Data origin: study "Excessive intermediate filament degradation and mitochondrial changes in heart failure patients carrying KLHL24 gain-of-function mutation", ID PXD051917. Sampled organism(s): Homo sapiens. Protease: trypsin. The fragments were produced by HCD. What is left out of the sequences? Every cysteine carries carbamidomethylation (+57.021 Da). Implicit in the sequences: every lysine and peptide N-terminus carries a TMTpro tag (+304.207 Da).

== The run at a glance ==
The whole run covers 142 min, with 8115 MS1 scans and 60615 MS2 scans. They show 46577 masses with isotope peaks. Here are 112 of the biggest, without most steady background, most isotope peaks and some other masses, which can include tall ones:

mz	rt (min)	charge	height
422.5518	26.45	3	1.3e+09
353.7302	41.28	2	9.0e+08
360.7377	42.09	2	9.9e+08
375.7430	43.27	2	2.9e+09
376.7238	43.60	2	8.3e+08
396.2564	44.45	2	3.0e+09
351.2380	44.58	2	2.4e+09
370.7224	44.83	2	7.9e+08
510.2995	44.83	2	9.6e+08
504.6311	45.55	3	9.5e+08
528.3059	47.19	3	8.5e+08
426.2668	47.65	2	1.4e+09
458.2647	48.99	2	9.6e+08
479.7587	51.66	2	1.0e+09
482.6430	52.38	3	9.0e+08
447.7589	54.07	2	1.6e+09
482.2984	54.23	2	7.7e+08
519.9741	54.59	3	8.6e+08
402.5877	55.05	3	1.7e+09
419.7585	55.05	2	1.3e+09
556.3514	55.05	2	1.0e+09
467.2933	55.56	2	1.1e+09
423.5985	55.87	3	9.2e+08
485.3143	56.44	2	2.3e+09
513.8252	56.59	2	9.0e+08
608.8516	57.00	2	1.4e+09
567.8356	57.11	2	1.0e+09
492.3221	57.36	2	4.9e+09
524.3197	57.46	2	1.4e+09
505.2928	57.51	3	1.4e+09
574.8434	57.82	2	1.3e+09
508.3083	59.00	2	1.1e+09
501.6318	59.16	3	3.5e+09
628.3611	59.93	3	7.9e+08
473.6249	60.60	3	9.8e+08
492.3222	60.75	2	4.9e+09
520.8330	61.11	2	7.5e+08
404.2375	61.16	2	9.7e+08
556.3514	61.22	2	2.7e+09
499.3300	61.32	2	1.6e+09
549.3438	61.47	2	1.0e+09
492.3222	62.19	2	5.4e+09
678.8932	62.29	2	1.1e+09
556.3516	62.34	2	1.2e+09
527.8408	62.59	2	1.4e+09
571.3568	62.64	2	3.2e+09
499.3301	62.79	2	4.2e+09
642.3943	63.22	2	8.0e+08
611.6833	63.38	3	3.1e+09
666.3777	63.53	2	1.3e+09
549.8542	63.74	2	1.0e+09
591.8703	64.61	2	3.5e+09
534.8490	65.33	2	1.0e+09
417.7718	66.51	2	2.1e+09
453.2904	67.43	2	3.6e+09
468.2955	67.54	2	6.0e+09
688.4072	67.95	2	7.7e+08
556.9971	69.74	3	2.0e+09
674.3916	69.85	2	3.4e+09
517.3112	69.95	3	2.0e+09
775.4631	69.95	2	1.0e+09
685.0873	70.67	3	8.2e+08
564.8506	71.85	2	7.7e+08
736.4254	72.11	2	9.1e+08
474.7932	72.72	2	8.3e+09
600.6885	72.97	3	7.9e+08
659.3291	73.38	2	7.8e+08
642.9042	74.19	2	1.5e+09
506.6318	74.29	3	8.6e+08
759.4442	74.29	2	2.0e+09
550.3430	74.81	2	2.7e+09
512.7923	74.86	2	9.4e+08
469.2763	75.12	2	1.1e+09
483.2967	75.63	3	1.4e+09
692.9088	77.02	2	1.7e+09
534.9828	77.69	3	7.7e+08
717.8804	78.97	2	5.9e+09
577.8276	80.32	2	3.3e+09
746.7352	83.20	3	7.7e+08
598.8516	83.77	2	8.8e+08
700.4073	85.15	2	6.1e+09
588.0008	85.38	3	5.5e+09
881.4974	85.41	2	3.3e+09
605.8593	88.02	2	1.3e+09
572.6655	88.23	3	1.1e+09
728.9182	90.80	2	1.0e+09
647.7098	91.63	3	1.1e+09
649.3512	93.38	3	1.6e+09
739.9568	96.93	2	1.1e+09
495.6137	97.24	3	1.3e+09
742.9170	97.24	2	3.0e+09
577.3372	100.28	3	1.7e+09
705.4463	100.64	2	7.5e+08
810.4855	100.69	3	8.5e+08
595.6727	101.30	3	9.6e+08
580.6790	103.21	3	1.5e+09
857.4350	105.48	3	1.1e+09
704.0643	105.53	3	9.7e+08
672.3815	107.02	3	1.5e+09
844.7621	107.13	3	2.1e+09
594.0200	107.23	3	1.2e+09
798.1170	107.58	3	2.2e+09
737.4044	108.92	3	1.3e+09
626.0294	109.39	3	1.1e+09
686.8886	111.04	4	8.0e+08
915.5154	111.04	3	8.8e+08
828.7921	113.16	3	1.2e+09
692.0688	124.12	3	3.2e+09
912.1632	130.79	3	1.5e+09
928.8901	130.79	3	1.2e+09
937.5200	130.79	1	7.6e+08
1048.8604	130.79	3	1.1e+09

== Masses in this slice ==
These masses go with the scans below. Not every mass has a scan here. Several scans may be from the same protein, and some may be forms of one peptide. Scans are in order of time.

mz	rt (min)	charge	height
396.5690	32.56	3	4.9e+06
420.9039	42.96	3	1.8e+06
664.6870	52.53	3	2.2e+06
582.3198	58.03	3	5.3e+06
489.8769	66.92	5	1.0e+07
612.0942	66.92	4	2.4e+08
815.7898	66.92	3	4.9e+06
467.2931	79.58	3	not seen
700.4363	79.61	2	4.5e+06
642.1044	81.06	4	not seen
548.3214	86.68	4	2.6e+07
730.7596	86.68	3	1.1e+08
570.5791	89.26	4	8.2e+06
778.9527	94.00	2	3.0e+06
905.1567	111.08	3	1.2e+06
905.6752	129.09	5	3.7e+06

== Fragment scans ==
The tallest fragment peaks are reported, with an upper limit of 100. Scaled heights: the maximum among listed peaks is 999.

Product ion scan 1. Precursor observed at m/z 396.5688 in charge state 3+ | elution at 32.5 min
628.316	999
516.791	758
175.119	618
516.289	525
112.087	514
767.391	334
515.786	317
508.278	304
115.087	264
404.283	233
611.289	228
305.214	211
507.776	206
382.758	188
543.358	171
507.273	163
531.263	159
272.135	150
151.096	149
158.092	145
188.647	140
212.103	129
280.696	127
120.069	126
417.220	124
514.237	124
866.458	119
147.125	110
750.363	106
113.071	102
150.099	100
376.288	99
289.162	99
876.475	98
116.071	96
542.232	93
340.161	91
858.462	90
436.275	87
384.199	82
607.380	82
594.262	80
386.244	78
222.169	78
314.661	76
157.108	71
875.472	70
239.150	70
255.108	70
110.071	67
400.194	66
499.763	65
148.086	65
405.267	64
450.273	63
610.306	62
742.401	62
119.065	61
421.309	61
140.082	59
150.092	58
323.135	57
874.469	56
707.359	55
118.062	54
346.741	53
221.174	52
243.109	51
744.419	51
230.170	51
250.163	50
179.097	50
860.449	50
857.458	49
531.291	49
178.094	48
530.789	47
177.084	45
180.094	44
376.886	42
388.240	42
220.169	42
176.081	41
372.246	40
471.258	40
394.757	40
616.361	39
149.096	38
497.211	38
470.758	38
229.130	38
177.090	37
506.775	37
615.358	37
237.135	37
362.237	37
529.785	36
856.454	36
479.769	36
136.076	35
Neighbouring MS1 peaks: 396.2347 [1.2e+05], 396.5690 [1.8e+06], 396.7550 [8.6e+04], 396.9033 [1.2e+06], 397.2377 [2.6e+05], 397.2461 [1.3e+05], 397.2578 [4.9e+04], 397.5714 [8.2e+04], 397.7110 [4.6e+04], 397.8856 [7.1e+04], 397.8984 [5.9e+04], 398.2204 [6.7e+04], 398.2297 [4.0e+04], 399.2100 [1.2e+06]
Ranked matches:
#1 VRPNQNR: almost certain, 99%
Protein: La-related protein 4B (LARP4B, Q92615)
Peak assignments:
* 628.316 = y5
* 175.119 = y1
* 112.087 = R-NH3 immonium
* 767.391 = y6-NH3
* 404.283 = b1
* 611.289 = y5-NH3
* 305.214 = intact tag
* 543.358 = b2-NH3
* 531.263 = y4
* 272.135 = y2-NH3
* 158.092 = y1-NH3
* 280.696 = b2++
* 417.220 = y3
* 514.237 = y4-NH3
* 376.288 = a1
* 289.162 = y2
* 340.161 = int PNQ
* 384.199 = y6-NH3++
* 386.244 = b4++
* 314.661 = y5++
* 157.108 = y1-H2O
* 400.194 = y3-NH3
* 450.273 = b5++

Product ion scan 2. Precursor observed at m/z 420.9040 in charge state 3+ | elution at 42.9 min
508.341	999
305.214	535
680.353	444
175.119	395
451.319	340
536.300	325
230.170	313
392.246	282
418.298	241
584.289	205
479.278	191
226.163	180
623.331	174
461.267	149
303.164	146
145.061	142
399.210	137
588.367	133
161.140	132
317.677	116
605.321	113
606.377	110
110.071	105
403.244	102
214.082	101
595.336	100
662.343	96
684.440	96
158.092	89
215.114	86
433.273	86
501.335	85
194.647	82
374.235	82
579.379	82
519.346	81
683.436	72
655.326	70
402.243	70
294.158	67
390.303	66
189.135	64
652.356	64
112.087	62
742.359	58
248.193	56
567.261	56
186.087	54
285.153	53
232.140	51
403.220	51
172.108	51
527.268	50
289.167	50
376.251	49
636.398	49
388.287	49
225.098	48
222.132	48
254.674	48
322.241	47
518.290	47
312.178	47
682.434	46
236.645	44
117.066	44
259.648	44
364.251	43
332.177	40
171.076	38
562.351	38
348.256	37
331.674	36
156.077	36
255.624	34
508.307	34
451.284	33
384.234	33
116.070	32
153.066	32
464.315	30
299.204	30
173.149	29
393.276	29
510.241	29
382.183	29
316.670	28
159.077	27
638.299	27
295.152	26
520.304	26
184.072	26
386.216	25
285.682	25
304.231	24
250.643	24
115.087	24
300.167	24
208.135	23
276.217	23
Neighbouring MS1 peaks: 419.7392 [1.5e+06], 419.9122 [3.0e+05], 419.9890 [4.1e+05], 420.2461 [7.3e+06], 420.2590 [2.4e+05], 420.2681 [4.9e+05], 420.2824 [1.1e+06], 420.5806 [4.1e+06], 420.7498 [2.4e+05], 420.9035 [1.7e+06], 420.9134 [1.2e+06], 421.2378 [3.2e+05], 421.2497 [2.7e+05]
Ranked matches:
#1 LTSAGQSHR: almost certain, 99%
Protein: Myopalladin (MYPN, Q86TC9)
Peak assignments:
* 305.214 = intact tag
* 175.119 = y1
* 418.298 = b1
* 584.289 = y5
* 399.210 = y3
* 588.367 = b3-H2O
* 606.377 = b3
* 110.071 = H immonium
* 158.092 = y1-NH3
* 501.335 = b2-H2O
* 519.346 = b2
* 655.326 = y6
* 390.303 = a1
* 112.087 = R-NH3 immonium
* 742.359 = y7
* 567.261 = y5-NH3
* 527.268 = y4
* 312.178 = y2
* 255.624 = y4-NH3++
* 510.241 = y4-NH3
* 382.183 = y3-NH3
* 638.299 = y6-NH3
* 295.152 = y2-NH3

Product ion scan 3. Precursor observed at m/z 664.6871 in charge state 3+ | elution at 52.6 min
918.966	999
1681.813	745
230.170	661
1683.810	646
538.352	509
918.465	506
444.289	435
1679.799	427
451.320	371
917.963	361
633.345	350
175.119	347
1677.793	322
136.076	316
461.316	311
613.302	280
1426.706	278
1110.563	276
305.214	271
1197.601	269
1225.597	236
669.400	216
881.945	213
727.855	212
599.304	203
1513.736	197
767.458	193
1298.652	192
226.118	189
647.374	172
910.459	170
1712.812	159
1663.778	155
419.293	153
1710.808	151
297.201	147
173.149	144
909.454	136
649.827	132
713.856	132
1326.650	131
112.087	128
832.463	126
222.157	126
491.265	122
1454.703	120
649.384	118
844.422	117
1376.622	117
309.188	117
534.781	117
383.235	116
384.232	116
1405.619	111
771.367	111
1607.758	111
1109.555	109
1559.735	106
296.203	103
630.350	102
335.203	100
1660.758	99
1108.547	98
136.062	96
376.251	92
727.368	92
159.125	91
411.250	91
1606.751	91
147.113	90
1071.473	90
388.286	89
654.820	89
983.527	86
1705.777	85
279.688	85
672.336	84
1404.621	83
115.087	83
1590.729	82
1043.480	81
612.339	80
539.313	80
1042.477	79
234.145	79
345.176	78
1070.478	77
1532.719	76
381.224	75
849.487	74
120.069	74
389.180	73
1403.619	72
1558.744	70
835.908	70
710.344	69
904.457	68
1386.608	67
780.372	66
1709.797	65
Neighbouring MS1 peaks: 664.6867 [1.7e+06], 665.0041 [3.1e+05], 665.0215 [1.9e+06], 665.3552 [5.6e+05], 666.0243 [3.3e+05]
Ranked matches:
#1 RPQYCSETQSK: almost certain, 99%
Protein: Myopalladin (MYPN, Q86TC9)
Peak assignments:
* 538.352 = y2
* 451.320 = y1
* 136.076 = Y immonium
* 461.316 = b1
* 613.302 = b7++
* 1426.706 = a9
* 305.214 = intact tag
* 1197.601 = a7
* 1225.597 = b7
* 669.400 = b3-NH3
* 727.855 = b9++
* 1513.736 = y10-H2O
* 767.458 = y4
* 1298.652 = a8
* 1326.650 = b8
* 112.087 = R-NH3 immonium
* 832.463 = b4-NH3
* 1454.703 = b9
* 649.384 = y3-NH3
* 384.232 = y4++
* 771.367 = b10++
* 335.203 = b3-NH3++
* 654.820 = b8-H2O++
* 983.527 = y6
* 279.688 = b2++
* 849.487 = b4
* 389.180 = int PQY

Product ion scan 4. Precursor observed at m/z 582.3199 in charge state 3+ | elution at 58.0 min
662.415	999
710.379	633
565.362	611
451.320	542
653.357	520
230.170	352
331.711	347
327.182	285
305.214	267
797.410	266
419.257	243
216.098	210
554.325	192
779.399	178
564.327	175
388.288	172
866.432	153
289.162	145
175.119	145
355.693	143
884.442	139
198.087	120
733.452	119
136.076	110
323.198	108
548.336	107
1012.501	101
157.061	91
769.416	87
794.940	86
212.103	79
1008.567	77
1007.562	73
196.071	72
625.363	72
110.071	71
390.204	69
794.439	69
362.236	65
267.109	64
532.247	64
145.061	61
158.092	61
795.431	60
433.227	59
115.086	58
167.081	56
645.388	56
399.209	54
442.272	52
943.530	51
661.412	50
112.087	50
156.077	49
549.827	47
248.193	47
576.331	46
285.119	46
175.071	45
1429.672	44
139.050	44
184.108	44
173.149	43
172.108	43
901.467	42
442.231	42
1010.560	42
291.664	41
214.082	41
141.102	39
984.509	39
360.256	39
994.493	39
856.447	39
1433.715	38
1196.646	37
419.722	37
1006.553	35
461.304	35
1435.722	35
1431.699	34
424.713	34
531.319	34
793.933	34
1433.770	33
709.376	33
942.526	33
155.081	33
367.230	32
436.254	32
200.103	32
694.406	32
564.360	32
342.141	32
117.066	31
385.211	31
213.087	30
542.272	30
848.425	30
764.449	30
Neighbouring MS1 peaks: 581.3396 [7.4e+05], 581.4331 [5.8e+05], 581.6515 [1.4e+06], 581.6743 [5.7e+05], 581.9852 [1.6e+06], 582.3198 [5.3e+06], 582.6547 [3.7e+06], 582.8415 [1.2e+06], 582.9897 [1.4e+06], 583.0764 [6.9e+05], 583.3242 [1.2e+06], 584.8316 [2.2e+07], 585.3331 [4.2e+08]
Ranked matches:
#1 GGYAGSSQAPNK: almost certain, 99%
Protein: Ubiquitin-associated protein 2 (UBAP2, Q5T6F2)
Peak assignments:
* 662.415 = y3
* 710.379 = b5
* 565.362 = y2
* 451.320 = y1
* 653.357 = b4
* 331.711 = y3++
* 305.214 = intact tag
* 797.410 = b6
* 419.257 = b2
* 216.098 = int SQ
* 554.325 = a3
* 779.399 = b6-H2O
* 866.432 = b7-H2O
* 884.442 = b7
* 198.087 = int SQ-H2O
* 733.452 = y4
* 136.076 = Y immonium
* 323.198 = y3-NH3++
* 548.336 = y2-NH3
* 1012.501 = b8
* 157.061 = int SS-H2O
* 769.416 = a6
* 212.103 = int PN
* 625.363 = a4
* 362.236 = b1
* 145.061 = int GS
* 645.388 = y3-NH3
* 175.071 = int SS
* 184.108 = int PN-CO
* 172.108 = int QA-CO
* 984.509 = a8
* 994.493 = b8-H2O
* 856.447 = a7
* 367.230 = y4++
* 200.103 = int QA
* 117.066 = int GS-CO

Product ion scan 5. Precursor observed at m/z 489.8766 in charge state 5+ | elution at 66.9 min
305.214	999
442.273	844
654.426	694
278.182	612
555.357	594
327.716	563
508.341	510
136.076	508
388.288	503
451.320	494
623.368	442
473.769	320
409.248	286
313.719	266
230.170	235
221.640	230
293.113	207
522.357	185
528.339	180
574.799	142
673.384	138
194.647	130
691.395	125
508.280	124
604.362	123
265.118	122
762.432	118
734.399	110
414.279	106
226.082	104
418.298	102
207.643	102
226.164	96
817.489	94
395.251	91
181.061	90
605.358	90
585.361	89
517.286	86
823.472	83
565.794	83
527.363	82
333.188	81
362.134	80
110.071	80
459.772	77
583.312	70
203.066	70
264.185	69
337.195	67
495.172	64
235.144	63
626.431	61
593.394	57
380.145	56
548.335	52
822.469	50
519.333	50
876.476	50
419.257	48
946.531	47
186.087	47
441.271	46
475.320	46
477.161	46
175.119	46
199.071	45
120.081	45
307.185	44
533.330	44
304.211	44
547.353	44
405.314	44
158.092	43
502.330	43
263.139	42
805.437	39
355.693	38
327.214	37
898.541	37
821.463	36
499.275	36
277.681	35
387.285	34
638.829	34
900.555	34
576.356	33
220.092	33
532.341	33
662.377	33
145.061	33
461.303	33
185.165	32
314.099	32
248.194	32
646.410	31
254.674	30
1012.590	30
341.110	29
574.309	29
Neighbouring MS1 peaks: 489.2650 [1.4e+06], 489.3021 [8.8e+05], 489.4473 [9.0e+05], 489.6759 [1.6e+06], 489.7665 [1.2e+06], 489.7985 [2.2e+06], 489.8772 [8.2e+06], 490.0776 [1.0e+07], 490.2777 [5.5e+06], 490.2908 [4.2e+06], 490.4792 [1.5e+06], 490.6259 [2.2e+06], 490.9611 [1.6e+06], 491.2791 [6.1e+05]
Ranked matches:
#1 HLVYESDQNKDGK: almost certain, 99%
Protein: Calumenin (CALU, O43852)
Peak assignments:
* 305.214 = intact tag
* 442.273 = b1
* 654.426 = b3
* 278.182 = b2++
* 555.357 = b2
* 327.716 = b3++
* 508.341 = y2
* 136.076 = Y immonium
* 451.320 = y1
* 623.368 = y3
* 473.769 = b5++
* 409.248 = b4++
* 221.640 = b1++
* 293.113 = int YE
* 528.339 = y4++
* 574.799 = b7++
* 508.280 = b6-H2O++
* 265.118 = int YE-CO
* 414.279 = a1
* 226.164 = y1++
* 817.489 = b4
* 605.358 = y3-H2O
* 585.361 = y5++
* 517.286 = b6++
* 565.794 = b7-H2O++
* 527.363 = a2
* 362.134 = int YES-H2O
* 110.071 = H immonium
* 203.066 = int SD
* 495.172 = int YESD
* 235.144 = int VY-CO
* 626.431 = a3
* 380.145 = int YES
* 548.335 = int KD
* 519.333 = y4-H2O++
* 946.531 = b5
* 547.353 = int NK
* 263.139 = int VY
* 638.829 = b8++
* 576.356 = y5-H2O++
* 662.377 = int NKD
* 254.674 = y2++
Another precursor seems to contribute: LGESANAAK/3 at m/z 490.29, with b2 475.320, y2 522.357, y3 593.394, b3 604.362, b4 691.395, b5 762.432, b6 876.476

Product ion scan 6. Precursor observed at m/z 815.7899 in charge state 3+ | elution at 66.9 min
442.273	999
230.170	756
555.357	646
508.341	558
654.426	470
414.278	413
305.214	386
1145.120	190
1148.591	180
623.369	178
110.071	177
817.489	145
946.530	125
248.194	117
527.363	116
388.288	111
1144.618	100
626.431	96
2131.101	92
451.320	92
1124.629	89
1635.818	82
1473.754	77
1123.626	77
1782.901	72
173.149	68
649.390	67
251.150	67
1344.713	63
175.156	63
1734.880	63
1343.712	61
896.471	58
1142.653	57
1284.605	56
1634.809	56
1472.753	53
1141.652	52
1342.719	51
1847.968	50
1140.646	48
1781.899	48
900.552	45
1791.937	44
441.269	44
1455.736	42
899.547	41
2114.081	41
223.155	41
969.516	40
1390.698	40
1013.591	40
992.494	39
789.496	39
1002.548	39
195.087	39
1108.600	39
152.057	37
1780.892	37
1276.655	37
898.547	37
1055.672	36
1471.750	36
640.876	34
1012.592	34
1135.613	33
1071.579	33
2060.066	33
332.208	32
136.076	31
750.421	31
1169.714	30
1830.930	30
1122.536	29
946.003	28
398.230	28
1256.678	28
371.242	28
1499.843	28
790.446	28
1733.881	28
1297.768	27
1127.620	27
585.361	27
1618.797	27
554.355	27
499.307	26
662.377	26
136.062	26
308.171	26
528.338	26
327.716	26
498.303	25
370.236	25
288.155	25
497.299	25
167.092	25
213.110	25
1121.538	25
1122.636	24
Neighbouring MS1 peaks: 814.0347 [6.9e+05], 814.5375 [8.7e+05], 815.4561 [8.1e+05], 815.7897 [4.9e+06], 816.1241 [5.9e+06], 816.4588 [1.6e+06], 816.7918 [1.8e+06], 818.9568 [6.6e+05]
Same neutral mass as scan 5, at another charge and at about the same time. Recurring here: that scan's b3++, b4, b5, y1, y2, y3, y4++ and y5++.
Ranked matches:
#1 HLVYESDQNKDGK: almost certain, 99%
Protein: Calumenin (CALU, O43852)
Peak assignments:
* 442.273 = b1
* 555.357 = b2
* 508.341 = y2
* 654.426 = b3
* 414.278 = a1
* 305.214 = intact tag
* 1148.591 = b7
* 623.369 = y3
* 110.071 = H immonium
* 817.489 = b4
* 946.530 = b5
* 527.363 = a2
* 626.431 = a3
* 451.320 = y1
* 649.390 = y6++
* 896.471 = y10++
* 1791.937 = y10
* 969.516 = b11++
* 1390.698 = b9
* 789.496 = a4
* 1002.548 = y12++
* 1276.655 = b8
* 1055.672 = y4
* 640.876 = y6-NH3++
* 136.076 = Y immonium
* 750.421 = y8++
* 1169.714 = y5
* 946.003 = y11++
* 1499.843 = y8
* 1297.768 = y6
* 585.361 = y5++
* 662.377 = int NKD
* 528.338 = y4++
* 327.716 = b3++

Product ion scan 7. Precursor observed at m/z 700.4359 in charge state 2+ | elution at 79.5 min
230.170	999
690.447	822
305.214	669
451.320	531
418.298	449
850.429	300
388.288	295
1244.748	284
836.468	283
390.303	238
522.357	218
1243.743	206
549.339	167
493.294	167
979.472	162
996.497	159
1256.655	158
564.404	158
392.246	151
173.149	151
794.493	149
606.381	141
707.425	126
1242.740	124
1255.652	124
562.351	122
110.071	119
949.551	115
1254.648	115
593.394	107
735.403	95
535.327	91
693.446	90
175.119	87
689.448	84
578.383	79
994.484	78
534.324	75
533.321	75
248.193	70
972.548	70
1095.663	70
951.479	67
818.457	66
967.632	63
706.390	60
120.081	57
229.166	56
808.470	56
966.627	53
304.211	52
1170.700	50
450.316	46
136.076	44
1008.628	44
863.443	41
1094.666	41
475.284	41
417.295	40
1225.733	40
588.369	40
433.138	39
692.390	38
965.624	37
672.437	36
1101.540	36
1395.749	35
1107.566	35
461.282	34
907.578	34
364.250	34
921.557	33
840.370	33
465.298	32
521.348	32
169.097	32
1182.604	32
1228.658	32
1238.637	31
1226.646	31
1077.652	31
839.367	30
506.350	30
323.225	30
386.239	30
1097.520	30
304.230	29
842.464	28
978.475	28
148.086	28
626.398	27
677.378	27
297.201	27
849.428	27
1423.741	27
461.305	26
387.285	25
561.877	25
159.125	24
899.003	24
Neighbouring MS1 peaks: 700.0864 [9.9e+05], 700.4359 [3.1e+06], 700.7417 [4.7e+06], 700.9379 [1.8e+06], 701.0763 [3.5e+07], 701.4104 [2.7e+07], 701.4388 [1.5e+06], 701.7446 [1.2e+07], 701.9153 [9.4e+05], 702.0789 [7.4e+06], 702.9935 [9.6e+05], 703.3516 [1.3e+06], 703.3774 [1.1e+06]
Ranked matches:
#1 STITEIK: more likely than not, 80%
#2 STLTELK: less likely, 15%
The sequence fits with Ile and with Leu.
Protein: Golgi apparatus protein 1 (GLG1, Q92896) (or a close relative)
Peak assignments (best match):
* 305.214 = intact tag
* 451.320 = y1
* 836.468 = b5
* 493.294 = b2
* 564.404 = y2
* 392.246 = b1
* 794.493 = y4
* 606.381 = b3
* 707.425 = b4
* 949.551 = b6
* 693.446 = y3
* 578.383 = a3
* 818.457 = b5-H2O
* 808.470 = a5
* 1008.628 = y6
* 475.284 = b2-H2O
* 588.369 = b3-H2O
* 907.578 = y5
* 364.250 = a1
* 921.557 = a6
* 465.298 = a2
Another precursor seems to contribute: LMGEDEKPAAK/3 at m/z 701.08, with y2 522.357, b2 549.339, y3 593.394, y4 690.447, b4 735.403, b5 850.429, b6 979.472

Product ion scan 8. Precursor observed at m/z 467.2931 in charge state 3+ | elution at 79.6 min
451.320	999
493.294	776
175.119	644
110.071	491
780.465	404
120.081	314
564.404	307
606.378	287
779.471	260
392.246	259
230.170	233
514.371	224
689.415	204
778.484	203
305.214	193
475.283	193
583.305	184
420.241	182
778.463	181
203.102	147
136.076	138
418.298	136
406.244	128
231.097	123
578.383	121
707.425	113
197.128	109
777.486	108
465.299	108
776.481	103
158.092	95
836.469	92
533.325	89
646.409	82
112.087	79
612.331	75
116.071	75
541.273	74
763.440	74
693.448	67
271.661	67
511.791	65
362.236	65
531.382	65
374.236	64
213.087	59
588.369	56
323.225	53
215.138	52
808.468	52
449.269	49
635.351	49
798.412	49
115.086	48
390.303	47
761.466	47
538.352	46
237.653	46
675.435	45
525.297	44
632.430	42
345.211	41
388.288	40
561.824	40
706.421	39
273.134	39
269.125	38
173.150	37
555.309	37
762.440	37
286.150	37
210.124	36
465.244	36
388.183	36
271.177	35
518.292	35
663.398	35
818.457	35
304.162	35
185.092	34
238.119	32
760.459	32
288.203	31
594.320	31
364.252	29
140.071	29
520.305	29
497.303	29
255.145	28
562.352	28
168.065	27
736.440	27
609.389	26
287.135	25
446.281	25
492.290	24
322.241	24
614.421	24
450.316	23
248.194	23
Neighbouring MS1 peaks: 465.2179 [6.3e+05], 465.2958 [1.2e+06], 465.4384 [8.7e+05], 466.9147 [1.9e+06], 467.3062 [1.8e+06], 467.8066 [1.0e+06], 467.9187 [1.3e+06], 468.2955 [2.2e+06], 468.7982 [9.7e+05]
Ranked matches:
#1 STITEIK: more likely than not, 80%
#2 STLTELK: less likely, 15%
The sequence fits with Ile and with Leu.
Protein: Golgi apparatus protein 1 (GLG1, Q92896) (or a close relative)
Peak assignments (best match):
* 451.320 = y1
* 493.294 = b2
* 564.404 = y2
* 606.378 = b3
* 392.246 = b1
* 689.415 = b4-H2O
* 305.214 = intact tag
* 475.283 = b2-H2O
* 578.383 = a3
* 707.425 = b4
* 465.299 = a2
* 776.481 = y4-H2O
* 836.469 = b5
* 693.448 = y3
* 588.369 = b3-H2O
* 808.468 = a5
* 675.435 = y3-H2O
* 818.457 = b5-H2O
* 364.252 = a1

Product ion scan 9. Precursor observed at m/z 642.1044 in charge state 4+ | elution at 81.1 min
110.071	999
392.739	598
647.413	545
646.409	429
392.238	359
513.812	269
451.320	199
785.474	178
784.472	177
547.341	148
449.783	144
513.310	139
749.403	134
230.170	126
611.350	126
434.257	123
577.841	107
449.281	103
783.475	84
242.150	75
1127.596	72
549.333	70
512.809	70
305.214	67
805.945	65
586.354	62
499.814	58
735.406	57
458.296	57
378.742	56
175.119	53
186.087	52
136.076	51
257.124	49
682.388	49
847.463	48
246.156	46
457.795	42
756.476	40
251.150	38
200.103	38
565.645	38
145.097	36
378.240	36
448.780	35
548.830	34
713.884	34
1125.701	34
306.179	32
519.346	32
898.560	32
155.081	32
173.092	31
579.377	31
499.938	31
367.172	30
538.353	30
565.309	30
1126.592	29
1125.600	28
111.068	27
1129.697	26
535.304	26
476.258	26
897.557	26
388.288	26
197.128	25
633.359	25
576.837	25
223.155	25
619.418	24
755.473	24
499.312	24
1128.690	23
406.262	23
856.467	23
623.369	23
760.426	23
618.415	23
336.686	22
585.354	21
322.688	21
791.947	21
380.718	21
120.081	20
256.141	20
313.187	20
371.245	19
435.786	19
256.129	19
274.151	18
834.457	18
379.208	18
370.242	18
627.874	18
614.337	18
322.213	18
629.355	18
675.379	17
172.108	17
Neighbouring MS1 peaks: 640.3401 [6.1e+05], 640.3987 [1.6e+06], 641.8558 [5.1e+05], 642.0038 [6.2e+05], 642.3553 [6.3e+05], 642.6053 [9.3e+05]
Ranked matches:
#1 ETHSVDRLPSALTATACK: almost certain, 99%
Protein: La-related protein 4B (LARP4B, Q92615)
Peak assignments:
* 110.071 = H immonium
* 451.320 = y1
* 749.403 = b11++
* 611.350 = y2
* 434.257 = b1
* 305.214 = intact tag
* 805.945 = b12++
* 682.388 = y3
* 847.463 = b13-H2O++
* 713.884 = b10++
* 306.179 = y2++
* 499.938 = b11+++
* 535.304 = b2
* 476.258 = b10+++
* 406.262 = a1
* 856.467 = b13++
* 336.686 = b3++
* 256.129 = int PSA

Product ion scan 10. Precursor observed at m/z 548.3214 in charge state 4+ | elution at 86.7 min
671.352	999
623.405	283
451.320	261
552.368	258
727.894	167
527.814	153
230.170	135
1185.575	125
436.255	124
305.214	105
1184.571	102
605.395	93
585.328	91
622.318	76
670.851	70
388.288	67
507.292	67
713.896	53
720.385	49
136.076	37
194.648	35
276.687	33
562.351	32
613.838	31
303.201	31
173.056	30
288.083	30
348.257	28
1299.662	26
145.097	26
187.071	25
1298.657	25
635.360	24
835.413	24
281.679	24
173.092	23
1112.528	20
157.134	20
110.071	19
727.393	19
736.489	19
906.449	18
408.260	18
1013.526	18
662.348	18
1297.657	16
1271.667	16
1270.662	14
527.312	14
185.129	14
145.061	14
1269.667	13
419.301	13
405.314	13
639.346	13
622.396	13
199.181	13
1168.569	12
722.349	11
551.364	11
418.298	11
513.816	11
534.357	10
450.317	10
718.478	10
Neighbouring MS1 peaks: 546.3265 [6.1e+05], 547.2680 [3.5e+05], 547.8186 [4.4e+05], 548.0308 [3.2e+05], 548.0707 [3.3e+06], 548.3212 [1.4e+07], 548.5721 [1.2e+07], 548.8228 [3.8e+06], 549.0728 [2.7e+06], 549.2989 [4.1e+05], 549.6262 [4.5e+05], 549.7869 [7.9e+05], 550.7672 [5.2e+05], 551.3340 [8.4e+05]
Ranked matches:
#1 MADKDGDLIATK: almost certain, 99%
Protein: Calumenin (CALU, O43852)
Peak assignments:
* 671.352 = b7++
* 623.405 = y3
* 451.320 = y1
* 552.368 = y2
* 727.894 = b8++
* 527.814 = b4++
* 436.255 = b1
* 305.214 = intact tag
* 605.395 = y3-H2O
* 585.328 = b5++
* 622.318 = b3
* 507.292 = b2
* 720.385 = int DKDG
* 276.687 = y2++
* 613.838 = b6++
* 303.201 = y3-H2O++
* 173.056 = int DG
* 288.083 = int DGD
* 145.097 = int AT-CO
* 187.071 = int AD
* 173.092 = int AT
* 157.134 = int IA-CO
* 736.489 = y4
* 408.260 = a1
* 662.348 = b7-H2O++
* 185.129 = int IA
* 145.061 = int DG-CO
* 534.357 = y2-H2O
* 718.478 = y4-H2O

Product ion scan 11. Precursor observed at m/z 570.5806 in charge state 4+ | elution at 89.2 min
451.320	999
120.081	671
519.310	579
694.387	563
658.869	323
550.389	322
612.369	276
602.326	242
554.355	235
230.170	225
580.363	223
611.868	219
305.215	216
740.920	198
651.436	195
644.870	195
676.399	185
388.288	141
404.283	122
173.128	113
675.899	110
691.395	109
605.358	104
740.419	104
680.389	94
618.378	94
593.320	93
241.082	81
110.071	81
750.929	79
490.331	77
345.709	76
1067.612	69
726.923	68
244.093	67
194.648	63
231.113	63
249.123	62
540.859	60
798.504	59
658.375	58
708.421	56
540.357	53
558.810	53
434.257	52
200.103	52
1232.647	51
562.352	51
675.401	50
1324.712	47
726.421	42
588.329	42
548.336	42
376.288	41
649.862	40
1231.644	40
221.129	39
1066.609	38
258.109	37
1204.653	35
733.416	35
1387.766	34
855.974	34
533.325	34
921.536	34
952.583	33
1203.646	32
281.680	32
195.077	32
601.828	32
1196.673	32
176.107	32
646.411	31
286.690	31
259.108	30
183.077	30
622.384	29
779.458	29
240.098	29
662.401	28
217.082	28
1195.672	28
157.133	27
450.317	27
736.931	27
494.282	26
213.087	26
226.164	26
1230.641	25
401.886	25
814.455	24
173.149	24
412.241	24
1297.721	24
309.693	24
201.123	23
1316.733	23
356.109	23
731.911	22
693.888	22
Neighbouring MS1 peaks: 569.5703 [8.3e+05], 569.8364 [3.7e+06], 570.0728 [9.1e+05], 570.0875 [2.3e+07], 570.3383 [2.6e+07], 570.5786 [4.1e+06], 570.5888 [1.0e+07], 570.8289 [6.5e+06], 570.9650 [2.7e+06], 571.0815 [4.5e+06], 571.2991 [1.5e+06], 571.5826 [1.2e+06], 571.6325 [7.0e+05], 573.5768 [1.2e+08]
Ranked matches:
#1 ELHRFESIAIAQEK: almost certain, 99%
Protein: Transmembrane protein 65 (TMEM65, Q6PI78)
Peak assignments:
* 451.320 = y1
* 120.081 = F immonium
* 694.387 = b9++
* 658.869 = b8++
* 602.326 = b7++
* 580.363 = y2
* 305.215 = intact tag
* 691.395 = y3-NH3
* 593.320 = b7-H2O++
* 110.071 = H immonium
* 750.929 = b10++
* 345.709 = y3-H2O++
* 708.421 = y3
* 558.810 = b6++
* 434.257 = b1
* 562.352 = y2-H2O
* 649.862 = b8-H2O++
* 1204.653 = b7 13C
* 1387.766 = b9
* 1203.646 = b7
* 281.680 = y2-H2O++
* 779.458 = y4
* 226.164 = y1++
* 401.886 = b7+++
* 412.241 = b4-NH3++
* 1316.733 = b8

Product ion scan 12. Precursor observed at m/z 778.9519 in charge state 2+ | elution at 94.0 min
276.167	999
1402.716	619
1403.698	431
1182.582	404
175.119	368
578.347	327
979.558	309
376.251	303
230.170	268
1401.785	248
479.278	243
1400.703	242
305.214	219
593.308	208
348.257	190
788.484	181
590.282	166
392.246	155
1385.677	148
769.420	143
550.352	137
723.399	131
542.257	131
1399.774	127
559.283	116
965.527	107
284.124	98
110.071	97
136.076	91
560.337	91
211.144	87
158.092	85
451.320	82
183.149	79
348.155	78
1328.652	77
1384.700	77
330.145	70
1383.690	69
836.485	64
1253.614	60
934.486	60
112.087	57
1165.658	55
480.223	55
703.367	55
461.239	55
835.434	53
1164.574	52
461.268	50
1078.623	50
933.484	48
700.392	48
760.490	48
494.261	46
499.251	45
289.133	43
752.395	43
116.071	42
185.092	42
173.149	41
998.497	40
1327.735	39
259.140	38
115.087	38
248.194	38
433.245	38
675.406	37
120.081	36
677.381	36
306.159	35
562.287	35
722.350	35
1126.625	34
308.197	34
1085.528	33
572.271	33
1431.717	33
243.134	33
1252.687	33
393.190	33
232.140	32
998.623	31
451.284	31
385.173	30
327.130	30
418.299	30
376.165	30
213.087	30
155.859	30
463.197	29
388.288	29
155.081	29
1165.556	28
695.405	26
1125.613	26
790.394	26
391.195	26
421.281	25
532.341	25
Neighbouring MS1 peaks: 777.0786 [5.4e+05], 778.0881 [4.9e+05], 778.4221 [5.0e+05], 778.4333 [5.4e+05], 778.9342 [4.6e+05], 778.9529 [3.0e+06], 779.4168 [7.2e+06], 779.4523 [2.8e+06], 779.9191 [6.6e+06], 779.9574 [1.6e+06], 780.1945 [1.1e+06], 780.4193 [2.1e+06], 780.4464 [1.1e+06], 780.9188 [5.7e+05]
Ranked matches:
#1 SSVPIPIPADTR: almost certain, 99%
Protein: Myopalladin (MYPN, Q86TC9)
Peak assignments:
* 276.167 = y2
* 175.119 = y1
* 578.347 = b3
* 979.558 = y9
* 479.278 = b2
* 305.214 = intact tag
* 788.484 = b5
* 392.246 = b1
* 769.420 = y7
* 550.352 = a3
* 542.257 = y5-NH3
* 559.283 = y5
* 284.124 = int PAD
* 560.337 = b3-H2O
* 158.092 = y1-NH3
* 112.087 = R-NH3 immonium
* 1165.658 = y11
* 461.268 = b2-H2O
* 1078.623 = y10
* 760.490 = a5
* 494.261 = int PIPAD
* 752.395 = y7-NH3
* 259.140 = y2-NH3
* 433.245 = y8-NH3++
* 675.406 = b4
* 308.197 = int PIP
* 998.623 = b7
* 451.284 = a2
* 385.173 = int PADT
* 391.195 = y3
* 421.281 = int PIPI
Another precursor seems to contribute: APSYLEISSMR/2 at m/z 779.42, with y2 306.159, y3 393.190, y4 480.223, y5 593.308, y6 722.350, b4 723.399, y7 835.434, b5 836.485, b6 965.527, y8 998.497, y9 1085.528, y10 1182.582

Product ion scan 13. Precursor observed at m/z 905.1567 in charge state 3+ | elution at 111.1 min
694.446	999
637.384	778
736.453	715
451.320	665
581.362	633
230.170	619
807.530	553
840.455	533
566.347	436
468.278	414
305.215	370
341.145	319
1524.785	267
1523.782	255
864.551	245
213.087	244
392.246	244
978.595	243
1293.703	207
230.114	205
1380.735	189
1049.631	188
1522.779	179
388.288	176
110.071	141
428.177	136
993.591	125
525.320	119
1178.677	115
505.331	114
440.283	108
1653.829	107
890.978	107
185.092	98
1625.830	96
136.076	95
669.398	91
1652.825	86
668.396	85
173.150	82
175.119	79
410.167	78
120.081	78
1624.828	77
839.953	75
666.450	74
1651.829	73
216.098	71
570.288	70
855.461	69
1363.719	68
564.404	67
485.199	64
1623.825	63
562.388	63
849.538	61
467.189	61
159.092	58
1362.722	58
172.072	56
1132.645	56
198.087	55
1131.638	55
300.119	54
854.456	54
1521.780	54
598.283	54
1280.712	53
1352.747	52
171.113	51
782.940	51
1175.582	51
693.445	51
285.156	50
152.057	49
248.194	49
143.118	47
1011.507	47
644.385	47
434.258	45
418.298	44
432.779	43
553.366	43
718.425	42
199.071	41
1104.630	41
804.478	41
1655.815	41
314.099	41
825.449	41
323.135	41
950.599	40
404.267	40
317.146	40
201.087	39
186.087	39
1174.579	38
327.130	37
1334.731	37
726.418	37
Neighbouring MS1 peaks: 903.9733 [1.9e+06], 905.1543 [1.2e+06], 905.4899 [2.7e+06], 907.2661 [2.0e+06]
Ranked matches:
#1 YLLLGNAEDSPDQSGIVADK: almost certain, 99%
Protein: Netrin-1 (NTN1, O95631)
Peak assignments:
* 694.446 = b3
* 637.384 = y3
* 736.453 = y4
* 451.320 = y1
* 581.362 = b2
* 807.530 = b4
* 566.347 = y2
* 468.278 = b1
* 305.215 = intact tag
* 341.145 = int PDQ
* 864.551 = b5
* 213.087 = int PD
* 978.595 = b6
* 1293.703 = b9
* 1380.735 = b10
* 1049.631 = b7
* 428.177 = int SPDQ
* 993.591 = y7
* 1178.677 = b8
* 440.283 = a1
* 185.092 = int SP
* 136.076 = Y immonium
* 666.450 = a3
* 216.098 = int QS
* 1363.719 = b10-NH3
* 485.199 = int PDQSG
* 849.538 = y5
* 1362.722 = b10-H2O
* 172.072 = int GN
* 198.087 = int QS-H2O
* 300.119 = int DSP
* 598.283 = int PDQSGI
* 1352.747 = a10
* 171.113 = int LG
* 285.156 = int LGN
* 143.118 = int LG-CO
* 553.366 = a2
* 1104.630 = y8-NH3
* 950.599 = a6
* 201.087 = int AE
* 186.087 = int NA

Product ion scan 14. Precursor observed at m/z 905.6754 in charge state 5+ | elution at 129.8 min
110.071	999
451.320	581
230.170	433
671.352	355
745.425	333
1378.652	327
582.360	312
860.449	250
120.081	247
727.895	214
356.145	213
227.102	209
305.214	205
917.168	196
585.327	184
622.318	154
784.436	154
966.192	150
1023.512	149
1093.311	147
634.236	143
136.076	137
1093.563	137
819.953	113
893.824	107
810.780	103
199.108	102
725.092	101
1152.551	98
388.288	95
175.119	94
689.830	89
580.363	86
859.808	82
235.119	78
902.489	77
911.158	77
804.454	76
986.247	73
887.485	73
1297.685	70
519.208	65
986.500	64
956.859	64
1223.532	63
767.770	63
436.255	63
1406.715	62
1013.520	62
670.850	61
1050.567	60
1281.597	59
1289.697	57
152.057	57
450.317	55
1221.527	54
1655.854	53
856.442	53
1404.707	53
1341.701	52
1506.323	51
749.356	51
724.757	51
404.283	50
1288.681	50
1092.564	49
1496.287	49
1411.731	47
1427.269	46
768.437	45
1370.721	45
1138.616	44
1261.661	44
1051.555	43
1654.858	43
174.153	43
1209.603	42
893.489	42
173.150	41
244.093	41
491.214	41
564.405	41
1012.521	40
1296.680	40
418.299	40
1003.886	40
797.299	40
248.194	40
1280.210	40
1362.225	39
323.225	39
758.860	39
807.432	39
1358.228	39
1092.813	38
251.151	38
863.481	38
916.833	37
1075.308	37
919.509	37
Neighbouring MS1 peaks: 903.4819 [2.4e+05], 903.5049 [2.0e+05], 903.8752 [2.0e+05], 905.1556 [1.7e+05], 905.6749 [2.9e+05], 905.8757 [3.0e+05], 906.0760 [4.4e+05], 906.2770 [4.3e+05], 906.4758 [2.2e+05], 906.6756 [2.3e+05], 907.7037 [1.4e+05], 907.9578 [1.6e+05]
Compared with scan 10, the neutral mass is about 2334.08 Da heavier. Recurring here: that scan's b1, b3, b5++, b7++, b8++ and y1.
Ranked matches:
#1 MADKDGDLIATKEEFTAFLHPEEYDYMK: almost certain, 99%
Protein: Calumenin (CALU, O43852)
Peak assignments:
* 110.071 = H immonium
* 451.320 = y1
* 671.352 = b7++
* 745.425 = y3
* 1378.652 = y8
* 582.360 = y2
* 860.449 = y4
* 120.081 = F immonium
* 727.895 = b8++
* 356.145 = int PEE
* 227.102 = int PE
* 305.214 = intact tag
* 917.168 = b17+++
* 585.327 = b5++
* 622.318 = b3
* 784.436 = b9++
* 966.192 = b18+++
* 1023.512 = y5
* 634.236 = int PEEYD
* 136.076 = Y immonium
* 819.953 = b10++
* 893.824 = b16+++ 13C
* 810.780 = b14+++
* 199.108 = int PE-CO
* 725.092 = b12+++ 13C
* 1152.551 = y6
* 689.830 = y8++
* 859.808 = b15+++
* 235.119 = int HP
* 519.208 = int PEEY
* 986.500 = y19+++
* 767.770 = b13+++
* 436.255 = b1
* 1281.597 = y7
* 1341.701 = b7
* 749.356 = y9-H2O++
* 724.757 = b12+++
* 893.489 = b16+++
* 1003.886 = b19+++
* 797.299 = int PEEYDY
* 1280.210 = b15-H2O++
* 251.151 = int LH

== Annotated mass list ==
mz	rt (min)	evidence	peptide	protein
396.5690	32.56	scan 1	VRPNQNR	LARP4B
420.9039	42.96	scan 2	LTSAGQSHR	MYPN
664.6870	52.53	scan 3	RPQYCSETQSK	MYPN
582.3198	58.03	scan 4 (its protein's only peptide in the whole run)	GGYAGSSQAPNK	UBAP2 (rests on one peptide)
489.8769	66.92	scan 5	HLVYESDQNKDGK	CALU
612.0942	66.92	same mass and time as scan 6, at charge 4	HLVYESDQNKDGK	CALU
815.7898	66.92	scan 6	HLVYESDQNKDGK	CALU
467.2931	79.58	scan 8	STITEIK (I or L uncertain)	GLG1 (or a close relative)
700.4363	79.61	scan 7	STITEIK (I or L uncertain)	GLG1 (or a close relative)
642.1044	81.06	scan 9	ETHSVDRLPSALTATACK	LARP4B
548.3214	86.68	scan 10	MADKDGDLIATK	CALU
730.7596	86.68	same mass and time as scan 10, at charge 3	MADKDGDLIATK	CALU
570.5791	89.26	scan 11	ELHRFESIAIAQEK	TMEM65
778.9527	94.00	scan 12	SSVPIPIPADTR	MYPN
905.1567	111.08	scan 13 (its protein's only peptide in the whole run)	YLLLGNAEDSPDQSGIVADK	NTN1 (rests on one peptide)
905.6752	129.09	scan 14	MADKDGDLIATKEEFTAFLHPEEYDYMK	CALU

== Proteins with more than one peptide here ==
- Scans 1 and 9: 2 peptides of La-related protein 4B (LARP4B, Q92615). These scans cover residues 229-235 and 617-634 of its 738 residues.
- Scans 2, 3 and 12: 3 peptides of Myopalladin (MYPN, Q86TC9). These scans cover residues 137-147, 209-220 and 1045-1053 of its 1320 residues.
- Scans 5, 6, 10 and 14: 3 peptides of Calumenin (CALU, O43852). These scans cover residues 162-189 and 272-284 of its 315 residues.